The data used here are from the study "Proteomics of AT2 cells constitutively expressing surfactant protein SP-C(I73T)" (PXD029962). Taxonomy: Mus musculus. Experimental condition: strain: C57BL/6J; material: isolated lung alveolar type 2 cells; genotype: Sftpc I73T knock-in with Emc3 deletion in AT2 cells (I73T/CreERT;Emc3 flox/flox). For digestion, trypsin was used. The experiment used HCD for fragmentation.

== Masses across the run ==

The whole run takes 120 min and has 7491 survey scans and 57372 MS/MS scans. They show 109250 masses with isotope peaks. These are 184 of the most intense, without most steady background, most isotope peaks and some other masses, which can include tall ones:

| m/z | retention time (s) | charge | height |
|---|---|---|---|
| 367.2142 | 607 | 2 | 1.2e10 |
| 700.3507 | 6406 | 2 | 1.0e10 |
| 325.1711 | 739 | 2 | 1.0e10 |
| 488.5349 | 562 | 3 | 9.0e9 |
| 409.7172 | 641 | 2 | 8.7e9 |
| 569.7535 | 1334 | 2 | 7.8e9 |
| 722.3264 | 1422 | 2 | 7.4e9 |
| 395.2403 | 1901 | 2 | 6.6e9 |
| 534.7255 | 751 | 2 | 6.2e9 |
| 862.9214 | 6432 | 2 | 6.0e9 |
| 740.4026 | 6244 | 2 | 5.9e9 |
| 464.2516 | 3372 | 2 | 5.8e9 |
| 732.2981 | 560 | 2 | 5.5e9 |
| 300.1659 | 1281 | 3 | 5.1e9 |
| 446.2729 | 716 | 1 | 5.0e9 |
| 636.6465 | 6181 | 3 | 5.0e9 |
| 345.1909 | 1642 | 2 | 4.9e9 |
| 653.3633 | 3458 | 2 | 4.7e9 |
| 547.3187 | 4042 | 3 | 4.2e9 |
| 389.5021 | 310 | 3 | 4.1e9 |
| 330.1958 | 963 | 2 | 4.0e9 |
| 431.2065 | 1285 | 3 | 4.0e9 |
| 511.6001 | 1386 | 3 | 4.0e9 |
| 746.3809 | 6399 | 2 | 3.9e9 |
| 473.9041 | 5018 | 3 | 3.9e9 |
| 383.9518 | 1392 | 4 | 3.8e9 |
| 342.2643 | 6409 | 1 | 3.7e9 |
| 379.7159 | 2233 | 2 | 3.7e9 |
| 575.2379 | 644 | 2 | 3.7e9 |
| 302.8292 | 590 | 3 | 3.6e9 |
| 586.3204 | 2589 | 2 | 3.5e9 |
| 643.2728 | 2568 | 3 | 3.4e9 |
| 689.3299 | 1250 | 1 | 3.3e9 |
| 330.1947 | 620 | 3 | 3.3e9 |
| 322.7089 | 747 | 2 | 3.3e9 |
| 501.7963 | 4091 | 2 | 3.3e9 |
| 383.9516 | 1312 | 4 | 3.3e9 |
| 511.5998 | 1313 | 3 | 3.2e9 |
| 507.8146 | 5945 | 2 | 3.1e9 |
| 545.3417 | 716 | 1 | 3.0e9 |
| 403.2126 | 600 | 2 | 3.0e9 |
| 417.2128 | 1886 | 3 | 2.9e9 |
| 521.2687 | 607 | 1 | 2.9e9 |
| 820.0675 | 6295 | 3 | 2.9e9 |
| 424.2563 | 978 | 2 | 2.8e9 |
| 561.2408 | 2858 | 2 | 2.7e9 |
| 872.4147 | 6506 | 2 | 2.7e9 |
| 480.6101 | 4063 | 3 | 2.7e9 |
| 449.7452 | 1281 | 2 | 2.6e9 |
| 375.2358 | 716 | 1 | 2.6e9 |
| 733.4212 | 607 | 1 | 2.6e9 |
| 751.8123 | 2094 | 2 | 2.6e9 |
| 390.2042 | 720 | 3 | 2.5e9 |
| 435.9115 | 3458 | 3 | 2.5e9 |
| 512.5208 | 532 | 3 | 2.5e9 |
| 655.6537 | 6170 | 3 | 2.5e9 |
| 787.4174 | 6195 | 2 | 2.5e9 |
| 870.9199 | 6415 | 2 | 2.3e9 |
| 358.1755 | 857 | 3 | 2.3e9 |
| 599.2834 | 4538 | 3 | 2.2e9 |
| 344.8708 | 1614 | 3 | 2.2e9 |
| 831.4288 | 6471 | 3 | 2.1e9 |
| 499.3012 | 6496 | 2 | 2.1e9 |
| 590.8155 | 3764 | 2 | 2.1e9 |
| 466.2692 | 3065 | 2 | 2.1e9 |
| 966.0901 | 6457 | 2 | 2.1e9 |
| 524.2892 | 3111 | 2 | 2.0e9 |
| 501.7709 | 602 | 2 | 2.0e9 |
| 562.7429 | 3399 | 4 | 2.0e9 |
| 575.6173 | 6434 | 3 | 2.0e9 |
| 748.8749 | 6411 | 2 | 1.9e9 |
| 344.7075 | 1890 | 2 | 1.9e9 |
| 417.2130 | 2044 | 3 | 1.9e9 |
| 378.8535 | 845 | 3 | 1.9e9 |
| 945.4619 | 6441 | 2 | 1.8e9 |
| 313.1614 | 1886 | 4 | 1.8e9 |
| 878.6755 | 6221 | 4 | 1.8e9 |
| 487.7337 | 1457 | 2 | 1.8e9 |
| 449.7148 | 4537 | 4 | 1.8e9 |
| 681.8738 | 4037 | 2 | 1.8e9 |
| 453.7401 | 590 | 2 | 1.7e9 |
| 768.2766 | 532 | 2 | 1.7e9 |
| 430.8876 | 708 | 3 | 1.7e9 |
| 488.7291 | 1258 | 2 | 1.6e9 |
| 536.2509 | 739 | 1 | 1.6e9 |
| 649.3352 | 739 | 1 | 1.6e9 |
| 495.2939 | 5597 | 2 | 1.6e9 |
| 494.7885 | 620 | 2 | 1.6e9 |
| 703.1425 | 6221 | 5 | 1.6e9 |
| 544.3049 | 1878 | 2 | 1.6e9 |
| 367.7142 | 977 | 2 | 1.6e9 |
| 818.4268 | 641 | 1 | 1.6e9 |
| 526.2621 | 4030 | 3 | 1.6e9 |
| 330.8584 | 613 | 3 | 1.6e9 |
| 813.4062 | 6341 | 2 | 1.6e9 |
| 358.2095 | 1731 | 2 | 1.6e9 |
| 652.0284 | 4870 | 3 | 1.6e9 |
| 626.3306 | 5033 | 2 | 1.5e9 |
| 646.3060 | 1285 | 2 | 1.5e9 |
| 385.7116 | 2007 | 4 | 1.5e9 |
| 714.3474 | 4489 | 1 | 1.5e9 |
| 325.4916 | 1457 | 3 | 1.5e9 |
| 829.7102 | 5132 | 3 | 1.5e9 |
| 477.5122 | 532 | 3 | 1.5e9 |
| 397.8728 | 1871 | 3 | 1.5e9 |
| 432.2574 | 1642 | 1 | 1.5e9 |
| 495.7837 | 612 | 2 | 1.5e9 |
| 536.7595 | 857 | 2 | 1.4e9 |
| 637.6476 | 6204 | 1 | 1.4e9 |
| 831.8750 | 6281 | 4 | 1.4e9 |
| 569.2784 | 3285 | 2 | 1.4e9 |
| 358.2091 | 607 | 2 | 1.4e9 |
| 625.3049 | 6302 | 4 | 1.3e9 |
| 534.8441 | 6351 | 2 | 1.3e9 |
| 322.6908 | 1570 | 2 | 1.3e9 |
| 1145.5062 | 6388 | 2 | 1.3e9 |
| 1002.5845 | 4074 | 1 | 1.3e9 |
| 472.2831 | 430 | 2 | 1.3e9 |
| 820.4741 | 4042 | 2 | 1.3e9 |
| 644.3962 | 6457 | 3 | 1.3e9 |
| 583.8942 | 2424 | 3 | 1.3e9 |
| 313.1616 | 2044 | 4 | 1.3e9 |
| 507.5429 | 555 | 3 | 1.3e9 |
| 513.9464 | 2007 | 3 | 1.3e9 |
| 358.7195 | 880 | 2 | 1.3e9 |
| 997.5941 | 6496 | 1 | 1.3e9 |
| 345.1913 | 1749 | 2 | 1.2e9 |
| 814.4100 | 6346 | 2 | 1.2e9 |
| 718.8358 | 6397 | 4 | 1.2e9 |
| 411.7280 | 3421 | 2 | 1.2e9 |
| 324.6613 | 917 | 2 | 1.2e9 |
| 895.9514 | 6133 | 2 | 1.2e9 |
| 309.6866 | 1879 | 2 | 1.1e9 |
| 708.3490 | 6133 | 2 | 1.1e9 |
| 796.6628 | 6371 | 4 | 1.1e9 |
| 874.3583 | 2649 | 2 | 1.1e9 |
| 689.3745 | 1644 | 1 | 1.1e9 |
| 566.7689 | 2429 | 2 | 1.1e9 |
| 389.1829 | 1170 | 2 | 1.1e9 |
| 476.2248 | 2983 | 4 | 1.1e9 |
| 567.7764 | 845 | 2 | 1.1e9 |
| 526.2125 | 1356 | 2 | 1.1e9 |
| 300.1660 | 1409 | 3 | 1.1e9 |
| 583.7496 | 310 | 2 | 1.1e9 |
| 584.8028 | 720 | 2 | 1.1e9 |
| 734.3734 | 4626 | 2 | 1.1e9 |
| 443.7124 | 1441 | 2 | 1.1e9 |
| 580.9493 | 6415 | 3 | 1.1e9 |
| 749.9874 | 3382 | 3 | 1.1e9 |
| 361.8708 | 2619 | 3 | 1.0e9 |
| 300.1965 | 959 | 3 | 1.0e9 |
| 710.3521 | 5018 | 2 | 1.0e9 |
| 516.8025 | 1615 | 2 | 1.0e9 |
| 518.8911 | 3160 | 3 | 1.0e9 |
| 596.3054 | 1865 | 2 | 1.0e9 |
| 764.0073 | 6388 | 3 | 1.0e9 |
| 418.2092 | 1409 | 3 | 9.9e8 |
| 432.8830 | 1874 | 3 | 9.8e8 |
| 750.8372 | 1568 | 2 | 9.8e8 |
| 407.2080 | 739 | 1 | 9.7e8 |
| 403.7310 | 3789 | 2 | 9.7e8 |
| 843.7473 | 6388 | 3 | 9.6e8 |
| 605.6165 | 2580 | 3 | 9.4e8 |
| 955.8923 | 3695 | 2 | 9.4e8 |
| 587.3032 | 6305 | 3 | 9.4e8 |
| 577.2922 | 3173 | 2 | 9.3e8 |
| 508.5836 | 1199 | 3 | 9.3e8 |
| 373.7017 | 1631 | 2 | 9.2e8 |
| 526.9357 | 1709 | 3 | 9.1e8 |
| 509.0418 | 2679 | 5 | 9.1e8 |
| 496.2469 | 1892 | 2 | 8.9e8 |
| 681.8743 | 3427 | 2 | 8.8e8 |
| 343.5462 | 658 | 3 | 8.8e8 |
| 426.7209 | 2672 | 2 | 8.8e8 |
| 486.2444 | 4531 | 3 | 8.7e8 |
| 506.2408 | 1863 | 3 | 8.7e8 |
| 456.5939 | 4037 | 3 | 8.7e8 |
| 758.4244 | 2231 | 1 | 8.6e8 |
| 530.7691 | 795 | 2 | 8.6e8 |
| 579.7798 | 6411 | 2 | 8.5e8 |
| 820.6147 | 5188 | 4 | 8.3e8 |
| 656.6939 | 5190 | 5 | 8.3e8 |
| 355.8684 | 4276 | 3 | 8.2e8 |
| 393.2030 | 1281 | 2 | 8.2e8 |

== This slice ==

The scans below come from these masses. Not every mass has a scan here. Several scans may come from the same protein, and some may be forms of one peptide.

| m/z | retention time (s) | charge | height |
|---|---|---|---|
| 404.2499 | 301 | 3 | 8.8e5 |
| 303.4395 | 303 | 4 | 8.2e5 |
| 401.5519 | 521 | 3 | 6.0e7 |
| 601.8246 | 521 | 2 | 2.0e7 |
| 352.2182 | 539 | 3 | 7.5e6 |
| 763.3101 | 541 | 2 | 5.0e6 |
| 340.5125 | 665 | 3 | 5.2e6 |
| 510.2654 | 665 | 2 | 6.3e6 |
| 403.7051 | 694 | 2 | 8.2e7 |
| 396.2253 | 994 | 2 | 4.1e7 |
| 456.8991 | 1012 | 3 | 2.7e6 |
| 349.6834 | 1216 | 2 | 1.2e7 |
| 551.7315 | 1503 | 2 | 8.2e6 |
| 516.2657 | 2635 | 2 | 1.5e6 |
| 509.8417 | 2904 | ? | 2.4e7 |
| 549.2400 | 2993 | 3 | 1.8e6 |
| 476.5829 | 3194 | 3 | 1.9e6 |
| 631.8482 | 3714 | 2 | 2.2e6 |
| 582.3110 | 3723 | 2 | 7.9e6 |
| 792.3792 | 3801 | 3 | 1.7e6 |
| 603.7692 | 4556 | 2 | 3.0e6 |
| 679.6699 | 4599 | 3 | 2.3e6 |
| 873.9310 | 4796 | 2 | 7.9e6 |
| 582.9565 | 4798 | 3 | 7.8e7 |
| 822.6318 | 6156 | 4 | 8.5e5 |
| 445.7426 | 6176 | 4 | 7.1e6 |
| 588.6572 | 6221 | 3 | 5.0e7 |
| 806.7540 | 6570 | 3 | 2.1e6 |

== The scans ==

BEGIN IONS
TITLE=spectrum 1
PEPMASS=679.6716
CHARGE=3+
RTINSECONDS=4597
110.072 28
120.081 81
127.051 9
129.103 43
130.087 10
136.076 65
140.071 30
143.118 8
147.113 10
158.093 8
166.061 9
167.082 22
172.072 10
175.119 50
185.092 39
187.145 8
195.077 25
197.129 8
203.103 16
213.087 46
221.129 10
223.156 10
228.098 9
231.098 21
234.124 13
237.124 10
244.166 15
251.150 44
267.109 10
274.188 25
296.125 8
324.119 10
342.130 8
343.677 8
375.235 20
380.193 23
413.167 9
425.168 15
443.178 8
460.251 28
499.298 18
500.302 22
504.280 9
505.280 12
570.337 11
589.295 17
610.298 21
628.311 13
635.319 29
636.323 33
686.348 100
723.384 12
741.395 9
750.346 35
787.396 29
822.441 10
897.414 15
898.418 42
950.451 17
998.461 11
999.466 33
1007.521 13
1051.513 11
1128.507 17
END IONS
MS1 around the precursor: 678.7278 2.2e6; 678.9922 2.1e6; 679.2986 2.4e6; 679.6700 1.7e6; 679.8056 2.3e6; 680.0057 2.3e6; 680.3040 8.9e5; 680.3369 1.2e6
Likeliest peptide: LHEFTISGTTYTPEGEVR - almost certain, 99%
Annotated peaks: 110.07 -> H immonium, 120.08 -> F immonium, 136.08 -> Y immonium, 158.09 -> y1-NH3, 175.12 -> y1, 185.09 -> int TT-H2O, 203.10 -> int TT, 223.16 -> a2, 251.15 -> b2, 267.11 -> int HE, 274.19 -> y2, 343.68 -> y6 2+, 380.19 -> b3, 413.17 -> int PEGE, 460.25 -> y4, 589.30 -> y5, 610.30 -> b5-H2O, 628.31 -> b5, 686.35 -> y6, 723.38 -> b6-H2O, 741.40 -> b6, 787.40 -> y7, 950.45 -> y8, 1051.51 -> y9
Likely also present: ETETFDMESLR (2+), giving 231.10 -> b2, 375.24 -> y3, 504.28 -> y4, 635.32 -> y5, 750.35 -> y6, 897.41 -> y7, 998.46 -> y8

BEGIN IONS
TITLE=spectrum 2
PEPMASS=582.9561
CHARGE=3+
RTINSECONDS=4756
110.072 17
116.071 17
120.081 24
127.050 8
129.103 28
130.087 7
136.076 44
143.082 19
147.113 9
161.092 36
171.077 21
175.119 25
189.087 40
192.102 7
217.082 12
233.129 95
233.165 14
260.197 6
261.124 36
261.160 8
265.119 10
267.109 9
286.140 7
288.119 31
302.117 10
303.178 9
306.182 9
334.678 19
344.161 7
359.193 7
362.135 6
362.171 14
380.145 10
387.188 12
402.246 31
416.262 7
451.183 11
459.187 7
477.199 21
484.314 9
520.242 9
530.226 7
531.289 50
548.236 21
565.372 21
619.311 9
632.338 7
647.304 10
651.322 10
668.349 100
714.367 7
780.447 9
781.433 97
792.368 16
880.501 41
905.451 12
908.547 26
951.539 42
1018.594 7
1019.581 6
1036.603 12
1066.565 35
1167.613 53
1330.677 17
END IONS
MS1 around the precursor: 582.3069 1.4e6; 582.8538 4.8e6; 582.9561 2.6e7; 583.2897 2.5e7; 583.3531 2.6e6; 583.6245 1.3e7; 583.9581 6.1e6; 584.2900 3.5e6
Likeliest peptide: TSMPYTDAVIHEVQR - almost certain, 99%
Annotated peaks: 110.07 -> H immonium, 136.08 -> Y immonium, 161.09 -> a2, 171.08 -> b2-H2O, 175.12 -> y1, 189.09 -> b2, 217.08 -> int TD, 233.13 -> int PY-CO, 261.12 -> int PY, 265.12 -> int YT, 267.11 -> int HE, 286.14 -> int DAV, 288.12 -> int TDA, 302.12 -> b3-H2O, 303.18 -> y2, 334.68 -> y5 2+, 344.16 -> int PYT-H2O, 362.14 -> int YTD-H2O, 362.17 -> int PYT, 380.15 -> int YTD, 387.19 -> int TDAV, 402.25 -> y3, 451.18 -> int YTDA, 477.20 -> int PYTD, 531.29 -> y4, 548.24 -> int PYTDA, 647.30 -> int PYTDAV, 651.32 -> y5-NH3, 668.35 -> y5, 714.37 -> y12 2+, 781.43 -> y6, 880.50 -> y7, 951.54 -> y8, 1066.57 -> y9, 1167.61 -> y10, 1330.68 -> y11

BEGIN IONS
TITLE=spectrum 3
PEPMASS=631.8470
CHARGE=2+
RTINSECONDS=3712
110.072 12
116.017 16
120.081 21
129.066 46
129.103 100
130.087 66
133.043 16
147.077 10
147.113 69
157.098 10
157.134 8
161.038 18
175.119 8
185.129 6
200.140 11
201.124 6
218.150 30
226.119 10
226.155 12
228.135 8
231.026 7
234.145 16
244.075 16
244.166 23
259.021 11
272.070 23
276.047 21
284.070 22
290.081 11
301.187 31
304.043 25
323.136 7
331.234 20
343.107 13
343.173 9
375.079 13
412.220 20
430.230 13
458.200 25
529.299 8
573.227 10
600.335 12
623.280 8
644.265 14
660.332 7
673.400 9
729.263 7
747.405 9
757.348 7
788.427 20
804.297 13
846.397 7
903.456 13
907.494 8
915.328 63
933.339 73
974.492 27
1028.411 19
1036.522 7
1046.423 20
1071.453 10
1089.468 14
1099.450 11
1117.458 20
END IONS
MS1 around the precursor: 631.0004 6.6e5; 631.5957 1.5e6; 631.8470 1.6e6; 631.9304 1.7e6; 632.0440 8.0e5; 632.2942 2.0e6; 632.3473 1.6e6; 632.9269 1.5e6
Likeliest peptide: VGAQSLKDMVSK - about even, 55%
Annotated peaks: 129.10 -> a2, 130.09 -> y1-NH3, 147.11 -> y1, 157.10 -> b2, 200.14 -> a3, 228.14 -> b3, 234.15 -> y2, 907.49 -> y8

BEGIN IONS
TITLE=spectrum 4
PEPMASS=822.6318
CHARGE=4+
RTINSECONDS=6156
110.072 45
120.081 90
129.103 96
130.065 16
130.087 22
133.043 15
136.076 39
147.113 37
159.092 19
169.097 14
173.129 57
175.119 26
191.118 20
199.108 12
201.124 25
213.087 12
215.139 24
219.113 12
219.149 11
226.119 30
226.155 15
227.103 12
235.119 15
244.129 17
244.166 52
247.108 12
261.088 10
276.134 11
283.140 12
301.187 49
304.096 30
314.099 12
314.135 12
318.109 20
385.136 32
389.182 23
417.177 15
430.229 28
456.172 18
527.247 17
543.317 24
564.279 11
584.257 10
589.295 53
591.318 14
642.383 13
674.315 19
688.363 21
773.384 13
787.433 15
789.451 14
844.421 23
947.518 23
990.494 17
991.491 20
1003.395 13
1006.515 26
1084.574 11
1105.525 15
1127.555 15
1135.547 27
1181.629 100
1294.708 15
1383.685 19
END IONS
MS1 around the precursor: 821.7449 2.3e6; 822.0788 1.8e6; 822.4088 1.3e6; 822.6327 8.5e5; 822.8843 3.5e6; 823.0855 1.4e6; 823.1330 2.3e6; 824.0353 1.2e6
Likeliest peptide: DGMVSFHDNPEKYNNPAMLHNIDQEMLK - about even, 60%
Annotated peaks: 110.07 -> H immonium, 120.08 -> F immonium, 129.10 -> y1-H2O, 130.09 -> y1-NH3, 136.08 -> Y immonium, 147.11 -> y1, 283.14 -> int NPA, 304.10 -> b3, 456.17 -> int DNPE, 564.28 -> y9 2+, 990.49 -> y8, 991.49 -> y8 isotope, 1003.40 -> b9, 1127.56 -> y9

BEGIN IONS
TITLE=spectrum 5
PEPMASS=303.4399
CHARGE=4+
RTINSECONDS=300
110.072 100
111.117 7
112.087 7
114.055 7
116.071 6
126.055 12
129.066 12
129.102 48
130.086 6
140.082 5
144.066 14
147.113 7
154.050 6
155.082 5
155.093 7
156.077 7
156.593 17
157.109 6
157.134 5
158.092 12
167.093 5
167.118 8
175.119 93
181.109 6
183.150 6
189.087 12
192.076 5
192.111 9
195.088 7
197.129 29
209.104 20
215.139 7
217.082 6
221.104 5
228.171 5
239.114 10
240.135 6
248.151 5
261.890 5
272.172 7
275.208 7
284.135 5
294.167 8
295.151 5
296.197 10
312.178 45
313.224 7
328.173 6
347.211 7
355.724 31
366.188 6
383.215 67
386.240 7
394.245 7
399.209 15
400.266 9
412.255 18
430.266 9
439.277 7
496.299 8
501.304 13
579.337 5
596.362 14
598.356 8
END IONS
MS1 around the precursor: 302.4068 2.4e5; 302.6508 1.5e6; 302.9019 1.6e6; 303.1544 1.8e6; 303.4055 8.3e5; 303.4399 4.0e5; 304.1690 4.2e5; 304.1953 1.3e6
Likeliest peptide: KVTTAPGRKPR - almost certain, 99%
Annotated peaks: 112.09 -> R-NH3 immonium, 157.11 -> y1-H2O, 158.09 -> y1-NH3, 175.12 -> y1, 228.17 -> b2, 272.17 -> y2, 347.21 -> y6-NH3 2+, 355.72 -> y6 2+, 400.27 -> y3, 412.26 -> b4-H2O, 430.27 -> b4, 439.28 -> int PGRK, 501.30 -> b5, 596.36 -> y5-NH3, 598.36 -> b6

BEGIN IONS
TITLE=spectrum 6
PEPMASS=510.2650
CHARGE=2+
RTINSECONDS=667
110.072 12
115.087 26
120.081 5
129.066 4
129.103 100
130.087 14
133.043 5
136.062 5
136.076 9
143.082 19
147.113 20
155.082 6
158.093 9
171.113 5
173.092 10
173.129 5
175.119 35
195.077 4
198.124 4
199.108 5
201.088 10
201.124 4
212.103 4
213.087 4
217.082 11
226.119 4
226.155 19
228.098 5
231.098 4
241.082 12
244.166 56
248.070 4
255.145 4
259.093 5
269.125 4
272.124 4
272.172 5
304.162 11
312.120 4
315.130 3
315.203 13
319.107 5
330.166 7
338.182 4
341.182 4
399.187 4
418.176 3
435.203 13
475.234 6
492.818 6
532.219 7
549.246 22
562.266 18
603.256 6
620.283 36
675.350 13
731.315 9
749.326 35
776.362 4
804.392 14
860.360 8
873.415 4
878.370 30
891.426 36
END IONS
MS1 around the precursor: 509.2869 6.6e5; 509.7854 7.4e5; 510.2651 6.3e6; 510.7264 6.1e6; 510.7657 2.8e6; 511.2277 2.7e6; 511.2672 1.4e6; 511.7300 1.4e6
Likeliest peptide: KSELSC[Carbamidomethyl]APK - almost certain, 99%
Annotated peaks: 129.10 -> y1-H2O, 130.09 -> y1-NH3, 133.04 -> C(cam) immonium, 147.11 -> y1, 198.12 -> b2-H2O, 199.11 -> b2-NH3, 226.16 -> y2-H2O, 244.17 -> y2, 315.20 -> y3, 319.11 -> int SC[Carbamidomethyl]A, 330.17 -> int SEL, 338.18 -> y6 2+, 475.23 -> y4, 562.27 -> y5, 675.35 -> y6, 776.36 -> b7, 804.39 -> y7, 873.42 -> b8, 891.43 -> y8
Likely also present: AAEEANMER (2+), giving 143.08 -> b2, 175.12 -> y1, 272.12 -> b3, 304.16 -> y2, 435.20 -> y3, 549.25 -> y4, 620.28 -> y5, 749.33 -> y6, 878.37 -> y7

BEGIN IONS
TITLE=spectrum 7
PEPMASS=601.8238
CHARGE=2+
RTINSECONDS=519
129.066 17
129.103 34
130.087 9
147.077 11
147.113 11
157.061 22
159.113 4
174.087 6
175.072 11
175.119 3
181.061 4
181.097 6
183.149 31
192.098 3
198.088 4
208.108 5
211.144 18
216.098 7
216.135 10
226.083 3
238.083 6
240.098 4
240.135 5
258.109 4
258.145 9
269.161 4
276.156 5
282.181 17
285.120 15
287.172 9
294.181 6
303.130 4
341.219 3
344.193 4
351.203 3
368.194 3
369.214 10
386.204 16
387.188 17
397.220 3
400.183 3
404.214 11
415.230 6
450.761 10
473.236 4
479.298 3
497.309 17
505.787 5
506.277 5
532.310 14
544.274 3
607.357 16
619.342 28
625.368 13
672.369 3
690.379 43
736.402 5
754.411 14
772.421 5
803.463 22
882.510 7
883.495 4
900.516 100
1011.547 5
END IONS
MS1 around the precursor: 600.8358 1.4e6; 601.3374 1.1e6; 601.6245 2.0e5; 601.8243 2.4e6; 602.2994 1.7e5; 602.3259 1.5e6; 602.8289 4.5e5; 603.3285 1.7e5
Likeliest peptide: SSQPLASKQEK - almost certain, 99%
Annotated peaks: 129.10 -> y1-H2O, 130.09 -> y1-NH3, 147.08 -> a2, 147.11 -> y1, 157.06 -> b2-H2O, 175.07 -> b2, 183.15 -> int PL-CO, 198.09 -> int SQ-H2O, 211.14 -> int PL, 216.10 -> int SQ, 216.14 -> int SK, 240.10 -> int QE-H2O, 258.11 -> int QE, 258.15 -> y2-H2O, 269.16 -> int ASK-H2O, 276.16 -> y2, 282.18 -> int PLA, 285.12 -> b3-H2O, 287.17 -> int ASK, 303.13 -> b3, 344.19 -> int SKQ, 369.21 -> int PLAS, 386.20 -> y3-H2O, 387.19 -> y3-NH3, 400.18 -> b4, 404.21 -> y3, 415.23 -> int ASKQ, 450.76 -> y8 2+, 473.24 -> int SKQE, 497.31 -> int PLASK, 505.79 -> y9-H2O 2+, 506.28 -> y9-NH3 2+, 532.31 -> y4, 619.34 -> y5, 625.37 -> int PLASKQ, 672.37 -> y6-H2O, 690.38 -> y6, 803.46 -> y7, 882.51 -> y8-H2O, 883.50 -> y8-NH3, 900.52 -> y8, 1011.55 -> y9-NH3

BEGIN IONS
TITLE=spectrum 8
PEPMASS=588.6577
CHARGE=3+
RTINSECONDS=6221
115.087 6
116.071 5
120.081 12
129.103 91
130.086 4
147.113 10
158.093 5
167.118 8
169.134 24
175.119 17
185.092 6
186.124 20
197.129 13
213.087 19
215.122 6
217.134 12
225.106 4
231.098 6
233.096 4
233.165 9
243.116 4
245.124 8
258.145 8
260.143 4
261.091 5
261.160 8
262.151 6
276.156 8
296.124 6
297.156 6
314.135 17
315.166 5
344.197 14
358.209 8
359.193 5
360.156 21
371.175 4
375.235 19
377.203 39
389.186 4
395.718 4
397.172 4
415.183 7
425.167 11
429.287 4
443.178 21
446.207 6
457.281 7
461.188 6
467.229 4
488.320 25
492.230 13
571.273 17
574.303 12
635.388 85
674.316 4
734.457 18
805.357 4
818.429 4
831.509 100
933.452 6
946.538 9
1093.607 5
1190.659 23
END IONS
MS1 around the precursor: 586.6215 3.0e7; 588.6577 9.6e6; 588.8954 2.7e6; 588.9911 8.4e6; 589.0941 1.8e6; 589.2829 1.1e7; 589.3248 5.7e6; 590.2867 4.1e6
Likeliest peptide: KMEGKPFDPVFILSR - almost certain, 99%
Annotated peaks: 120.08 -> F immonium, 158.09 -> y1-NH3, 169.13 -> int PV-CO, 175.12 -> y1, 185.09 -> int DP-CO, 186.12 -> int GK, 197.13 -> int PV, 213.09 -> int DP, 233.10 -> int ME-CO, 233.17 -> int FI-CO, 243.12 -> b2-NH3, 245.12 -> y2-NH3, 260.14 -> b2, 261.09 -> int ME, 261.16 -> int FI, 262.15 -> y2, 297.16 -> int EGK-H2O, 315.17 -> int EGK, 344.20 -> int PVF, 358.21 -> y3-NH3, 360.16 -> int PFD, 371.18 -> b3-H2O, 375.24 -> y3, 389.19 -> b3, 446.21 -> b4, 457.28 -> int PVFI, 467.23 -> b8 2+, 488.32 -> y4, 574.30 -> b5, 635.39 -> y5, 734.46 -> y6, 818.43 -> b7, 831.51 -> y7, 933.45 -> b8, 946.54 -> y8, 1093.61 -> y9, 1190.66 -> y10

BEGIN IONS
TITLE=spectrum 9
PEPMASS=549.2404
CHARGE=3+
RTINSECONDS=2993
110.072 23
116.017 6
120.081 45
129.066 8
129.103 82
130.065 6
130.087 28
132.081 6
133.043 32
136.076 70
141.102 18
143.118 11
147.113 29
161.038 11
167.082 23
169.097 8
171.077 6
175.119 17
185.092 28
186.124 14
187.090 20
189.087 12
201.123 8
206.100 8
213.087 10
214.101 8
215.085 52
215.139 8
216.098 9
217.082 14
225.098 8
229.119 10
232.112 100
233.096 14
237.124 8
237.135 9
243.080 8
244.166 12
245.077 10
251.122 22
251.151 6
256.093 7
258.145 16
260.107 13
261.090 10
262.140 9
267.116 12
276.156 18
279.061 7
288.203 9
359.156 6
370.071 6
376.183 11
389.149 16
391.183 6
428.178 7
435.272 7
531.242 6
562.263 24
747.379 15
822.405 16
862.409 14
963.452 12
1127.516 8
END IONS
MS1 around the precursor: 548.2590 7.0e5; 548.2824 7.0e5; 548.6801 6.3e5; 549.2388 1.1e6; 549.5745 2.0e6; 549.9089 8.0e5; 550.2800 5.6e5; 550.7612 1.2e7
Likeliest peptide: C[Carbamidomethyl]VEMYTDGKWNDK - almost certain, 99%
Annotated peaks: 129.10 -> y1-H2O, 130.09 -> y1-NH3, 133.04 -> a1, 136.08 -> Y immonium, 147.11 -> y1, 232.11 -> a2, 260.11 -> b2, 262.14 -> y2, 359.16 -> y3-NH3, 376.18 -> y3, 389.15 -> b3, 562.26 -> y4, 747.38 -> y6, 862.41 -> y7, 963.45 -> y8

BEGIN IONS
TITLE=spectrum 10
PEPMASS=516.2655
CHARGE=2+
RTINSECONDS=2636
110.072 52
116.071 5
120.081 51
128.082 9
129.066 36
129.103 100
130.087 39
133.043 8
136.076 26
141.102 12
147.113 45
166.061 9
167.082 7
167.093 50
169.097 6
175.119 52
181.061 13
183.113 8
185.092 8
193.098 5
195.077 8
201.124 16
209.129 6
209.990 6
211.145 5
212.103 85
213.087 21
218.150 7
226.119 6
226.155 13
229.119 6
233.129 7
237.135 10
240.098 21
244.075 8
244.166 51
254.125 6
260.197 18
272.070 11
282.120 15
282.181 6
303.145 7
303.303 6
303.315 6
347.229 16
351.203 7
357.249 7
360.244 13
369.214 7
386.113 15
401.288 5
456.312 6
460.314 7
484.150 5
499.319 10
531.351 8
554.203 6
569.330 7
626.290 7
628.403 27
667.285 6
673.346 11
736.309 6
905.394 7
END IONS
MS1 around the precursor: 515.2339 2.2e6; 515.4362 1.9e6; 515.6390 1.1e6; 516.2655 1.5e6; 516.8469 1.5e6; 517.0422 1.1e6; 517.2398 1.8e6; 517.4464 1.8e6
Likeliest peptide: QC[Carbamidomethyl]DPALSLK - almost certain, 99%
Annotated peaks: 129.10 -> y1-H2O, 130.09 -> y1-NH3, 133.04 -> C(cam) immonium, 147.11 -> y1, 260.20 -> y2, 272.07 -> b2-NH3, 347.23 -> y3, 386.11 -> b3-H2O, 460.31 -> y4, 484.15 -> b4-NH3, 531.35 -> y5, 554.20 -> b5-H2O, 628.40 -> y6, 667.29 -> b6-H2O

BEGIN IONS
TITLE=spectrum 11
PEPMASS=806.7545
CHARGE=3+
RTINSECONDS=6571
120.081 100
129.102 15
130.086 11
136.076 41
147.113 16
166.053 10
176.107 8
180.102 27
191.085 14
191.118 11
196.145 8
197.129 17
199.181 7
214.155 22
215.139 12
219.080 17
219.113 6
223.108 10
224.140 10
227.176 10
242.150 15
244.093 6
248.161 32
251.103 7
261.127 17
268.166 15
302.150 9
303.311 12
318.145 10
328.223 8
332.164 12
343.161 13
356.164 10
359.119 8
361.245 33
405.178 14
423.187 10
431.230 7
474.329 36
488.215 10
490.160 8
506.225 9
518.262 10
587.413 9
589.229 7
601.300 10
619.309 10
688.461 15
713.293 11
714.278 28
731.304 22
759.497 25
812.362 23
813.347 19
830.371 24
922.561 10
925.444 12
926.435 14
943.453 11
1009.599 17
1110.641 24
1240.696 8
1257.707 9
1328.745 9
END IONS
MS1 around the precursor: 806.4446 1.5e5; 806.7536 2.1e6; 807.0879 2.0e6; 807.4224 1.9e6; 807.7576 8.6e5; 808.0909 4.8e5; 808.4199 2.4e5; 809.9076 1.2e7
Likeliest peptide: QLMDNEVLM[Oxidation]AFTSYATIILTK - almost certain, 99%
Annotated peaks: 120.08 -> F immonium, 129.10 -> y1-H2O, 130.09 -> y1-NH3, 136.08 -> Y immonium, 147.11 -> y1, 191.09 -> int M[Oxidation]A-CO, 191.12 -> int AF-CO, 197.13 -> int TI-H2O, 199.18 -> int II-CO, 214.16 -> a2, 215.14 -> int TI, 219.08 -> int M[Oxidation]A, 219.11 -> int AF, 223.11 -> int SY-CO, 224.14 -> b2-H2O, 227.18 -> int II, 242.15 -> b2, 244.09 -> int NE, 248.16 -> y2, 251.10 -> int SY, 261.13 -> int LM[Oxidation], 328.22 -> int TII, 332.16 -> int LM[Oxidation]A, 343.16 -> int NEV, 356.16 -> b3-NH3, 359.12 -> int DNE, 361.25 -> y3, 423.19 -> int TSYA, 431.23 -> int VLM[Oxidation]A, 474.33 -> y4, 488.22 -> b4, 490.16 -> int MDNE, 587.41 -> y5, 688.46 -> y6, 713.29 -> b6-H2O, 714.28 -> b6-NH3, 731.30 -> b6, 759.50 -> y7, 812.36 -> b7-H2O, 813.35 -> b7-NH3, 830.37 -> b7, 922.56 -> y8, 925.44 -> b8-H2O, 926.44 -> b8-NH3, 943.45 -> b8, 1009.60 -> y9, 1110.64 -> y10, 1257.71 -> y11, 1328.75 -> y12

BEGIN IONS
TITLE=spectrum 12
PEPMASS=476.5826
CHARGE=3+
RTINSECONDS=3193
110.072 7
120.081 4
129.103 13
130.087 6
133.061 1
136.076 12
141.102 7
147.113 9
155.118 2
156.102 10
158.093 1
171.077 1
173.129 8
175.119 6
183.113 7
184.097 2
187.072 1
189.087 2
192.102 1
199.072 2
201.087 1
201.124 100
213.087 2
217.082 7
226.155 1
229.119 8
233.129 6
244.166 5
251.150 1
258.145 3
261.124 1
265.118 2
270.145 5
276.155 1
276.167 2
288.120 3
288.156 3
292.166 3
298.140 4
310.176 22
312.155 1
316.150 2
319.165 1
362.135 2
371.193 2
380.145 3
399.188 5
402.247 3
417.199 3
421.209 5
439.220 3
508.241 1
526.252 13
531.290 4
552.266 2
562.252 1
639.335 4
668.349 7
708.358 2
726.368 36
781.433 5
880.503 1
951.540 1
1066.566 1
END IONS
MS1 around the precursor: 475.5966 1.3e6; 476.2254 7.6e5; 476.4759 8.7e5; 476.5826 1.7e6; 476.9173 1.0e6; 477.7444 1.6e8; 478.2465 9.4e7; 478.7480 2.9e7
Relative to scan 2, this peptide measures about 319.12 Da lighter. Recurring here: that scan's y1, y3, y4, y5, y6, y7, y8 and y9.
Likeliest peptide: PYTDAVIHEVQR - highly likely, 90%
Annotated peaks: 110.07 -> H immonium, 136.08 -> Y immonium, 158.09 -> y1-NH3, 175.12 -> y1, 233.13 -> a2, 261.12 -> b2, 402.25 -> y3, 531.29 -> y4, 668.35 -> y5, 781.43 -> y6, 880.50 -> y7, 951.54 -> y8, 1066.57 -> y9

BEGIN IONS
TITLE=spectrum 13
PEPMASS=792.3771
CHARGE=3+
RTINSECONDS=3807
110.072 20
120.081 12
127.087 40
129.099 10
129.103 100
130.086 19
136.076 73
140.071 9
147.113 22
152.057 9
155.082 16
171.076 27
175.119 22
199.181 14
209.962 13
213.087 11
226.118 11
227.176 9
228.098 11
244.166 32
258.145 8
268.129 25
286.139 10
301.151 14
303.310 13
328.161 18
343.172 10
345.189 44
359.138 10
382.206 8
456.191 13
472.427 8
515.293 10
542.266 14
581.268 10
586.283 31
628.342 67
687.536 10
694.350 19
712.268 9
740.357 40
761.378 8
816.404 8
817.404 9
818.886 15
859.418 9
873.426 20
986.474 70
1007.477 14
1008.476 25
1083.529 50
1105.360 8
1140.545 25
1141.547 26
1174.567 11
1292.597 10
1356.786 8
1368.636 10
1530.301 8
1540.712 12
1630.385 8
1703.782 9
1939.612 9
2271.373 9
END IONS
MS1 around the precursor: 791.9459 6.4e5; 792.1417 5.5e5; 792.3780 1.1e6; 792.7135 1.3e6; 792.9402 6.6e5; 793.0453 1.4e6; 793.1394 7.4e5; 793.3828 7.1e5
Likeliest peptide: DGIKGDPGPP[Oxidation]GPMGPP[Oxidation]GGMP[Oxidation]GLP[Oxidation]GR - more likely than not, 70%
Annotated peaks: 175.12 -> y1, 228.10 -> int P[Oxidation]GG, 258.15 -> a3, 268.13 -> b3-H2O, 286.14 -> b3, 301.15 -> int KGD, 328.16 -> y3-NH3, 345.19 -> y3, 359.14 -> int P[Oxidation]GGM, 456.19 -> int P[Oxidation]GPMG, 515.29 -> y5, 542.27 -> y11 2+, 586.28 -> b6, 628.34 -> y6, 740.36 -> b8, 816.40 -> y8, 873.43 -> y9, 986.47 -> y10, 1007.48 -> b11, 1083.53 -> y11, 1140.55 -> y12, 1141.55 -> y12 isotope, 1292.60 -> b14, 1368.64 -> y14

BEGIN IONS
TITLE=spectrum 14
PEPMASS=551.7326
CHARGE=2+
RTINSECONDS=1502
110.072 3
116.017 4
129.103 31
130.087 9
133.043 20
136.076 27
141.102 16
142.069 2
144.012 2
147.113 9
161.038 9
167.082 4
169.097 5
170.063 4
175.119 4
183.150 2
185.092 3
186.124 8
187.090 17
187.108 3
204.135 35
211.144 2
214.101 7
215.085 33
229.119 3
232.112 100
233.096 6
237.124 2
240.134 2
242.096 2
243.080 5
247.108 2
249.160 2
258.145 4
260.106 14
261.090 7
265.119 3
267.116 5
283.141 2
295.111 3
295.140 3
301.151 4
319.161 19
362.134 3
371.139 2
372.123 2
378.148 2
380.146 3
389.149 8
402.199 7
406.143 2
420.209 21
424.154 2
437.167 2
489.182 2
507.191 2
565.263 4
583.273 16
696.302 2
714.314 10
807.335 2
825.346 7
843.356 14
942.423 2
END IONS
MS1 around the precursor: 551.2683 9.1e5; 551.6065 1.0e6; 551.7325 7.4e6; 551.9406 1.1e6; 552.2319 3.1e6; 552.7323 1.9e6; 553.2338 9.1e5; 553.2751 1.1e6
Relative to scan 9, the neutral mass is about 543.25 Da lighter. Recurring here: that scan's b2, b3 and y1. Moved by the same mass: that scan's y6 to 204.14 (y2 here), y7 to 319.16 (y3 here), y8 to 420.21 (y4 here).
Likeliest peptide: C[Carbamidomethyl]VEMYTDGK - almost certain, 99%
Annotated peaks: 129.10 -> y1-H2O, 130.09 -> y1-NH3, 133.04 -> a1, 136.08 -> Y immonium, 147.11 -> y1, 186.12 -> y2-H2O, 187.11 -> y2-NH3, 204.14 -> y2, 229.12 -> int VE, 232.11 -> a2, 233.10 -> int EM-CO, 237.12 -> int YT-CO, 242.10 -> b2-H2O, 243.08 -> int EM-H2O, 247.11 -> int YT-H2O, 260.11 -> b2, 261.09 -> int EM, 265.12 -> int YT, 267.12 -> int MY-CO, 295.11 -> int MY, 301.15 -> y3-H2O, 319.16 -> y3, 362.13 -> int YTD-H2O, 371.14 -> b3-H2O, 380.15 -> int YTD, 389.15 -> b3, 402.20 -> y4-H2O, 406.14 -> int EMY-H2O, 420.21 -> y4, 424.15 -> int EMY, 437.17 -> int YTDG, 565.26 -> y5-H2O, 583.27 -> y5, 696.30 -> y6-H2O, 714.31 -> y6, 825.35 -> y7-H2O, 843.36 -> y7, 942.42 -> y8

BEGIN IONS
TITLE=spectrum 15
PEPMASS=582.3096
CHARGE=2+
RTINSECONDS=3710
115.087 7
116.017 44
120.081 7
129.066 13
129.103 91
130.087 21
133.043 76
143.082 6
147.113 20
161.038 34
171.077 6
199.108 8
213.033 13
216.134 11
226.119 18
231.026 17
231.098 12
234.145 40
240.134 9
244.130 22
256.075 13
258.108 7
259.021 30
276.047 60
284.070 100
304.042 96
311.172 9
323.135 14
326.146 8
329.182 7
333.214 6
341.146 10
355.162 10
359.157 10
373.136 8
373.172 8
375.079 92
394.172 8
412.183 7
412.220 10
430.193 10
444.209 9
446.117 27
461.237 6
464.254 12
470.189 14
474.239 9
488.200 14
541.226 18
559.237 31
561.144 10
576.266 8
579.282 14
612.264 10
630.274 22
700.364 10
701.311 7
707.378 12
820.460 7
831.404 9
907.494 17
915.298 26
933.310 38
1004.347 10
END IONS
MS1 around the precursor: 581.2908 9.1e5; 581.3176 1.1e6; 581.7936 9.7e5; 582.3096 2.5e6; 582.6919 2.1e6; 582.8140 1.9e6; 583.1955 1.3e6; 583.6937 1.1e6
Likeliest peptide: GAQSLKDMVSK - highly likely, 90%
Annotated peaks: 129.07 -> b2, 129.10 -> y1-H2O, 130.09 -> y1-NH3, 147.11 -> y1, 216.13 -> y2-H2O, 234.15 -> y2, 326.15 -> b4-H2O, 333.21 -> y3, 464.25 -> y4, 579.28 -> y5, 700.36 -> b7, 707.38 -> y6, 820.46 -> y7, 831.40 -> b8, 907.49 -> y8

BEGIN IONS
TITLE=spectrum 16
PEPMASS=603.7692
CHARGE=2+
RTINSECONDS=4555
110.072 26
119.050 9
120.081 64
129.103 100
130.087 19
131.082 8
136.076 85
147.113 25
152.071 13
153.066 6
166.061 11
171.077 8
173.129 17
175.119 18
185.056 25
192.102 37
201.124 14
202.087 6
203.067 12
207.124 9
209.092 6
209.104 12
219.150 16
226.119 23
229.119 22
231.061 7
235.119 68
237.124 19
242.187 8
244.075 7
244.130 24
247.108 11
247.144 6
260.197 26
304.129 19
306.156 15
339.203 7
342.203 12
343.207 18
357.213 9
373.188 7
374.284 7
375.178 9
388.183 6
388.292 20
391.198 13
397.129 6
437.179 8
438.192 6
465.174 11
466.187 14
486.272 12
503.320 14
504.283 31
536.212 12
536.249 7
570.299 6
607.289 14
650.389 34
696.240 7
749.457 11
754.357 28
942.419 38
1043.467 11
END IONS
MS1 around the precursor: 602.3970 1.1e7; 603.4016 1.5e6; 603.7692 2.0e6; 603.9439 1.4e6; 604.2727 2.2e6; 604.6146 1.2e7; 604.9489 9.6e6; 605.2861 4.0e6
Likeliest peptide: YTGMFAMTER - almost certain, 99%
Annotated peaks: 120.08 -> F immonium, 136.08 -> Y immonium, 175.12 -> y1, 237.12 -> a2, 247.11 -> b2-H2O, 304.13 -> b3-H2O, 388.18 -> y3-NH3, 536.25 -> y4, 607.29 -> y5, 754.36 -> y6, 942.42 -> y8, 1043.47 -> y9

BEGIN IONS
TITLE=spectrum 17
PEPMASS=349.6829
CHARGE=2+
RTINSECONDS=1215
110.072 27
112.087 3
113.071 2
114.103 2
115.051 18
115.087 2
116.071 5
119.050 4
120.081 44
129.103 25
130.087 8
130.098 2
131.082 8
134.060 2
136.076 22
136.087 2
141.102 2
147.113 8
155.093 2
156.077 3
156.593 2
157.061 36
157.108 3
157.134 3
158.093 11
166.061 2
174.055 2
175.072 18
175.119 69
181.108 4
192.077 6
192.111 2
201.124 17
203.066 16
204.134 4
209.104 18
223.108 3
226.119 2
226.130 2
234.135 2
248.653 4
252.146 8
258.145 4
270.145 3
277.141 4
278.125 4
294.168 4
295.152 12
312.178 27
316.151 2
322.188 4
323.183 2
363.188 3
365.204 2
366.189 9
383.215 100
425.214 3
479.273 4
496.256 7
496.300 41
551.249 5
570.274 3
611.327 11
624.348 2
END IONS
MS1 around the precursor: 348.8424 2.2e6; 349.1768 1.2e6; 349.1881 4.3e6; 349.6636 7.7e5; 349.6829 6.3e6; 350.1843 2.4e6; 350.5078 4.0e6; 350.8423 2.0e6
Likeliest peptide: unassigned

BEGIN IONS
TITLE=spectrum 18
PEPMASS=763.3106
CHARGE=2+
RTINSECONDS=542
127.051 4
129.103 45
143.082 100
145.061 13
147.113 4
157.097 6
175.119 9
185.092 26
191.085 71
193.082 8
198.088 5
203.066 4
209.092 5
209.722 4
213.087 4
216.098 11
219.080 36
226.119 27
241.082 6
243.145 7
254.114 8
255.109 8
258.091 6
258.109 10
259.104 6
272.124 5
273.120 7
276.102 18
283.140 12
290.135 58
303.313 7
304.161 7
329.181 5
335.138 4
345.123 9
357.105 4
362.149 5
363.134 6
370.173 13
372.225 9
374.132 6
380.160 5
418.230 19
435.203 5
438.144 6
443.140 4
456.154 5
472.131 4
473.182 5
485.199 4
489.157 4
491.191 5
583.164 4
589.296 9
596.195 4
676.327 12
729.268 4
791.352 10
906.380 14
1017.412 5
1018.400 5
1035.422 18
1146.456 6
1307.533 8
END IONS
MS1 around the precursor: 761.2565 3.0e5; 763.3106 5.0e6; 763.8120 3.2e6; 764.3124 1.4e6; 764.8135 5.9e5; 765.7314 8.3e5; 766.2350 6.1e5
Likeliest peptide: SMGSQEDDSGNKPSS - almost certain, 99%
Annotated peaks: 127.05 -> int GS-H2O, 145.06 -> int GS, 157.10 -> int PS-CO, 185.09 -> int PS, 191.09 -> a2, 193.08 -> y2, 198.09 -> int SQ-H2O, 203.07 -> int DS, 216.10 -> int SQ, 219.08 -> b2, 243.15 -> int NK, 255.11 -> int GSQ-H2O, 258.09 -> b3-H2O, 258.11 -> int QE, 259.10 -> int SGN, 272.12 -> y3-H2O, 273.12 -> int GSQ, 276.10 -> b3, 290.14 -> y3, 335.14 -> a4, 345.12 -> b4-H2O, 363.13 -> b4, 374.13 -> int DSGN, 418.23 -> y4, 473.18 -> b5-H2O, 491.19 -> b5, 589.30 -> y6, 676.33 -> y7, 791.35 -> y8, 906.38 -> y9, 1017.41 -> y10-H2O, 1018.40 -> y10-NH3, 1035.42 -> y10, 1146.46 -> y11-NH3, 1307.53 -> y13

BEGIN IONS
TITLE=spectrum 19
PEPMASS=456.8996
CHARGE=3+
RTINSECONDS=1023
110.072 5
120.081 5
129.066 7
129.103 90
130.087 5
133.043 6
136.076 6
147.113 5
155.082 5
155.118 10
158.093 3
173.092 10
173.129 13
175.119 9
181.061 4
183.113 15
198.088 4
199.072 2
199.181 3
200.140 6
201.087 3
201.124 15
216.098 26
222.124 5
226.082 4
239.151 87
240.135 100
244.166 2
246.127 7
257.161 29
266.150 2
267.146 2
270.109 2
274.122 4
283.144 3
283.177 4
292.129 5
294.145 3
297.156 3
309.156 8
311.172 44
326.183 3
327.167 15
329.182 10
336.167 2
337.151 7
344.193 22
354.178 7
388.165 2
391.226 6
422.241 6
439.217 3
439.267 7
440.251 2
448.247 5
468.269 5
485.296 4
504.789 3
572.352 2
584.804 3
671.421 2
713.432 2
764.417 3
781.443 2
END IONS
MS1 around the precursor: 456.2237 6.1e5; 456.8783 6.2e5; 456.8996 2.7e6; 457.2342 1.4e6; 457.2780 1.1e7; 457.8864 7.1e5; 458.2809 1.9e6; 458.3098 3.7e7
Likeliest peptide: AEC[Carbamidomethyl]LNPAQPGRR - highly likely, 90%
Annotated peaks: 133.04 -> C(cam) immonium, 158.09 -> y1-NH3, 173.09 -> a2, 175.12 -> y1, 201.09 -> b2, 391.23 -> y7 2+, 448.25 -> y8 2+, 468.27 -> y4-NH3, 485.30 -> y4, 504.79 -> y9 2+, 584.80 -> y10 2+, 764.42 -> y7-NH3, 781.44 -> y7

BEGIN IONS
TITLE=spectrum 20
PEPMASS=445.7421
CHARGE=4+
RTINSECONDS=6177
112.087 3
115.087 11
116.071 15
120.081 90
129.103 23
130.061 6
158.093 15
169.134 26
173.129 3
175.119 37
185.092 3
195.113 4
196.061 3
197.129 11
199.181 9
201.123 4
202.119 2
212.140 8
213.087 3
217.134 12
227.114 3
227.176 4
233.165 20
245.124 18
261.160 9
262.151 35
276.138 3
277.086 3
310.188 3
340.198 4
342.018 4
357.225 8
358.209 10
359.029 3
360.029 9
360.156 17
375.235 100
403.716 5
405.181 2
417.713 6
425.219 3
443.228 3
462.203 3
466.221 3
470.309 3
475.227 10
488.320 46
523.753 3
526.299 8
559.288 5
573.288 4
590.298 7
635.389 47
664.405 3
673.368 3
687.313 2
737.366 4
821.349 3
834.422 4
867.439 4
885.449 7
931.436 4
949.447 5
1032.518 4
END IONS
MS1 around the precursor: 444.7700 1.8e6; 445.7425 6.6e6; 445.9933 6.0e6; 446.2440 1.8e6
Compared with scan 8, the neutral mass is about 15.99 Da heavier. The peaks in common include scan 8's y1, y2, y3, y4 and y5. Shifted by that mass: that scan's b2 to 276.14, b3 to 405.18, b4 to 462.20, b5 to 590.30, b7 to 834.42.
Likeliest peptide: KM[Oxidation]EGKPFDPVFILSR - almost certain, 99%
Annotated peaks: 112.09 -> R-NH3 immonium, 120.08 -> F immonium, 130.06 -> b2-NH3 2+, 158.09 -> y1-NH3, 169.13 -> int PV-CO, 173.13 -> int LS-CO, 175.12 -> y1, 185.09 -> int DP-CO, 197.13 -> int PV, 199.18 -> int IL-CO, 201.12 -> int LS, 212.14 -> b2-CH4SO, 213.09 -> int DP, 227.18 -> int IL, 233.17 -> int FI-CO, 245.12 -> y2-NH3, 261.16 -> int FI, 262.15 -> y2, 276.14 -> b2, 277.09 -> int M[Oxidation]E, 357.23 -> y3-H2O, 358.21 -> y3-NH3, 360.16 -> int PFD, 375.24 -> y3, 405.18 -> b3, 417.71 -> b7 2+, 462.20 -> b4, 466.22 -> b8-H2O 2+, 470.31 -> y4-H2O, 475.23 -> b8 2+, 488.32 -> y4, 523.75 -> b9 2+, 526.30 -> b5-CH4SO, 573.29 -> b10 2+, 590.30 -> b5, 635.39 -> y5, 834.42 -> b7, 885.45 -> b8-CH4SO, 931.44 -> b8-H2O, 949.45 -> b8

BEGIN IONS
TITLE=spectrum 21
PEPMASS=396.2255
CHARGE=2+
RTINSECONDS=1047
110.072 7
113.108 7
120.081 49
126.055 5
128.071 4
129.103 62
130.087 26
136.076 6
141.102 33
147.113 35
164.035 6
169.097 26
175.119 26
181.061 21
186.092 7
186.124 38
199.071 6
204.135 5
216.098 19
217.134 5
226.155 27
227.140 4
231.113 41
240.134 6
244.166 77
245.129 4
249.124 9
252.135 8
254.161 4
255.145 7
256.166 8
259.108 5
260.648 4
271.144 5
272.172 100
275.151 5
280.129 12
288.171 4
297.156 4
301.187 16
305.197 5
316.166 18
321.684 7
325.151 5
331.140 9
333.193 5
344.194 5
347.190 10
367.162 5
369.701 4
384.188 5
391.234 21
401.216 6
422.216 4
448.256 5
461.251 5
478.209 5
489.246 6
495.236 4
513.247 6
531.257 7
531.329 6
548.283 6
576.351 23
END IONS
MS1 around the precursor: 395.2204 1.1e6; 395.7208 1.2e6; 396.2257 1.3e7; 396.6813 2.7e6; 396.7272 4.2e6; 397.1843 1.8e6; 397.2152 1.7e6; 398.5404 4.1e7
Likeliest peptide: QKSFGPK - highly likely, 90%
Annotated peaks: 120.08 -> F immonium, 129.10 -> y1-H2O, 130.09 -> y1-NH3, 147.11 -> y1, 226.16 -> y2-H2O, 227.14 -> y2-NH3, 240.13 -> b2-NH3, 244.17 -> y2, 301.19 -> y3, 344.19 -> b3, 448.26 -> y4, 531.26 -> b5-NH3, 548.28 -> b5

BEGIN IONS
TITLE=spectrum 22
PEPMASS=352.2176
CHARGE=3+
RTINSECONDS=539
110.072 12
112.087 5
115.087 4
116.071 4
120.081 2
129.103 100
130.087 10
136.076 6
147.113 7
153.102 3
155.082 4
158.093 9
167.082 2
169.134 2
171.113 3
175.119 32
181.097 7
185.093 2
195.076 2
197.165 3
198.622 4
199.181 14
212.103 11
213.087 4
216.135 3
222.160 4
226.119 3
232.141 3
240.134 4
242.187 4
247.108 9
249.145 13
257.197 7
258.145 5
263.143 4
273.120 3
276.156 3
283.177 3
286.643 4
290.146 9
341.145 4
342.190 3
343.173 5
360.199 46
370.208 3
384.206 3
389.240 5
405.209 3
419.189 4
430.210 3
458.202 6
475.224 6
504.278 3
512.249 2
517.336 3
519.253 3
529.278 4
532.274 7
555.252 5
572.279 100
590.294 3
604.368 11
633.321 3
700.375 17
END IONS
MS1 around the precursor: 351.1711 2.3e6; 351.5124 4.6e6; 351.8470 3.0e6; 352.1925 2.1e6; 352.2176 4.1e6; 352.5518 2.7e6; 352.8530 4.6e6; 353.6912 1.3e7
Likeliest peptide: LLKKPDQGR - almost certain, 99%
Annotated peaks: 112.09 -> R-NH3 immonium, 158.09 -> y1-NH3, 169.13 -> b3-H2O 2+, 175.12 -> y1, 185.09 -> int PD-CO, 199.18 -> a2, 213.09 -> int PD, 232.14 -> y2, 242.19 -> b4 2+, 257.20 -> int KK, 286.64 -> y5 2+, 341.15 -> int PDQ, 342.19 -> y3-H2O, 343.17 -> y3-NH3, 360.20 -> y3, 458.20 -> y4-NH3, 475.22 -> y4, 555.25 -> y5-NH3, 572.28 -> y5, 700.38 -> y6

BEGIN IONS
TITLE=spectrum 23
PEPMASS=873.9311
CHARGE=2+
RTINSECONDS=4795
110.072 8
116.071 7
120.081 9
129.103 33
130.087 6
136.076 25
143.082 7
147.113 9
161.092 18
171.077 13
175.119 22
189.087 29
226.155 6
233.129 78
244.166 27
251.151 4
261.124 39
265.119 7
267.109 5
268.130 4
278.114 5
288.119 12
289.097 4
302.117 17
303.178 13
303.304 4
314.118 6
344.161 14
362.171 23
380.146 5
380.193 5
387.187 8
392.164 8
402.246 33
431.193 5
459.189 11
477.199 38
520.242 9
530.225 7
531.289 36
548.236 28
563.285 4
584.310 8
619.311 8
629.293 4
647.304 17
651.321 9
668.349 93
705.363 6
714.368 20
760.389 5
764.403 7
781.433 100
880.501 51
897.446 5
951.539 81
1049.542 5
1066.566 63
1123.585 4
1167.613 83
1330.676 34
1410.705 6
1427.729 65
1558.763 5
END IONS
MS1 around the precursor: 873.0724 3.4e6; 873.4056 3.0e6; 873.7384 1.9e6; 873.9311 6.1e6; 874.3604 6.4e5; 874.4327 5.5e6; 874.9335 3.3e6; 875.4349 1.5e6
Same neutral mass as scan 2, at another charge. Shared peaks include that scan's y5, y6, y7, y8, y9, y10, y11 and y12 2+.
Likeliest peptide: TSMPYTDAVIHEVQR - almost certain, 99%
Annotated peaks: 110.07 -> H immonium, 136.08 -> Y immonium, 161.09 -> a2, 171.08 -> b2-H2O, 175.12 -> y1, 189.09 -> b2, 233.13 -> int PY-CO, 251.15 -> int IH, 261.12 -> int PY, 265.12 -> int YT, 267.11 -> int HE, 288.12 -> int TDA, 302.12 -> b3-H2O, 303.18 -> y2, 344.16 -> int PYT-H2O, 362.17 -> int PYT, 380.15 -> int YTD, 380.19 -> int IHE, 387.19 -> int TDAV, 392.16 -> int MPY, 402.25 -> y3, 477.20 -> int PYTD, 531.29 -> y4, 548.24 -> int PYTDA, 584.31 -> y10 2+, 647.30 -> int PYTDAV, 651.32 -> y5-NH3, 668.35 -> y5, 705.36 -> y12-H2O 2+, 714.37 -> y12 2+, 764.40 -> y6-NH3, 781.43 -> y6, 880.50 -> y7, 951.54 -> y8, 1049.54 -> y9-NH3, 1066.57 -> y9, 1167.61 -> y10, 1330.68 -> y11, 1410.71 -> y12-NH3, 1427.73 -> y12, 1558.76 -> y13

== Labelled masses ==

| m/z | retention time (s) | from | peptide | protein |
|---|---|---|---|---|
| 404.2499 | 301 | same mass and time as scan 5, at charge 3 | KVTTAPGRKPR | Hmga1 |
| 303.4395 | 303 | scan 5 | KVTTAPGRKPR | Hmga1 |
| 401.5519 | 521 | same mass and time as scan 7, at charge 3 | SSQPLASKQEK | Hmga1 |
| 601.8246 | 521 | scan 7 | SSQPLASKQEK | Hmga1 |
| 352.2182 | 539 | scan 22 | LLKKPDQGR | Vps35 |
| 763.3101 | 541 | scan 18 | SMGSQEDDSGNKPSS | Cops3 |
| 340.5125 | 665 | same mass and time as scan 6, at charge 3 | KSELSC[Carbamidomethyl]APK | Coro1c |
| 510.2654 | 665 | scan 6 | KSELSC[Carbamidomethyl]APK | Coro1c |
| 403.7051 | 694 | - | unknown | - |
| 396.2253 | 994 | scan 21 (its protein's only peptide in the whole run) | QKSFGPK | Predicted gene 28305 (F6U473) (rests on one peptide) |
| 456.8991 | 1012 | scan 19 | AEC[Carbamidomethyl]LNPAQPGRR | Nid1 |
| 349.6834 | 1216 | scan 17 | unknown | - |
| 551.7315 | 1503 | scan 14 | C[Carbamidomethyl]VEMYTDGK | Sftpa1 |
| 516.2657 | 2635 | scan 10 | QC[Carbamidomethyl]DPALSLK | Dnai2 |
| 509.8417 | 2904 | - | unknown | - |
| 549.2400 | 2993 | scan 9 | C[Carbamidomethyl]VEMYTDGKWNDK | Sftpa1 |
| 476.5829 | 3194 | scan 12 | PYTDAVIHEVQR | Cyp2f2 |
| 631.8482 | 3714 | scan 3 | VGAQSLKDMVSK (uncertain) | Pgd, if the peptide is right |
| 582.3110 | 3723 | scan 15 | GAQSLKDMVSK | Pgd |
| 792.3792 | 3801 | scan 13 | DGIKGDPGPP[Oxidation]GPMGPP[Oxidation]GGMP[Oxidation]GLP[Oxidation]GR (uncertain) | Sftpa1, if the peptide is right |
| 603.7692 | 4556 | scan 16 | YTGMFAMTER | Acoxl |
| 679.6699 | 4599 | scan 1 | LHEFTISGTTYTPEGEVR | Atp2a3 |
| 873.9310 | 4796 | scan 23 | TSMPYTDAVIHEVQR | Cyp2f2 |
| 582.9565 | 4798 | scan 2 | TSMPYTDAVIHEVQR | Cyp2f2 |
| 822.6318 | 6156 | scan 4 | DGMVSFHDNPEKYNNPAMLHNIDQEMLK (uncertain) | Cops3, if the peptide is right |
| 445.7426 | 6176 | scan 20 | KM[Oxidation]EGKPFDPVFILSR | Cyp2f2 |
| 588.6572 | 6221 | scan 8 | KMEGKPFDPVFILSR | Cyp2f2 |
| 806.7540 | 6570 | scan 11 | QLMDNEVLM[Oxidation]AFTSYATIILTK | Mgst1 |

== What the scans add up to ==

- Scans 2, 8, 12, 20 and 23: 3 peptides of Cytochrome P450 2F2 (Cyp2f2, P33267). These scans cover residues 159-173 and 344-358 of its 491 residues.
- Scans 5 and 7: 2 peptides of High mobility group protein HMG-I/HMG-Y (Hmga1, P17095). These scans cover residues 8-18 and 74-84 of its 107 residues.
- Scans 9 and 14: 2 peptides of Pulmonary surfactant-associated protein A (Sftpa1, P35242). These scans cover residues 224-236 of its 248 residues. Scan 13 may belong here too.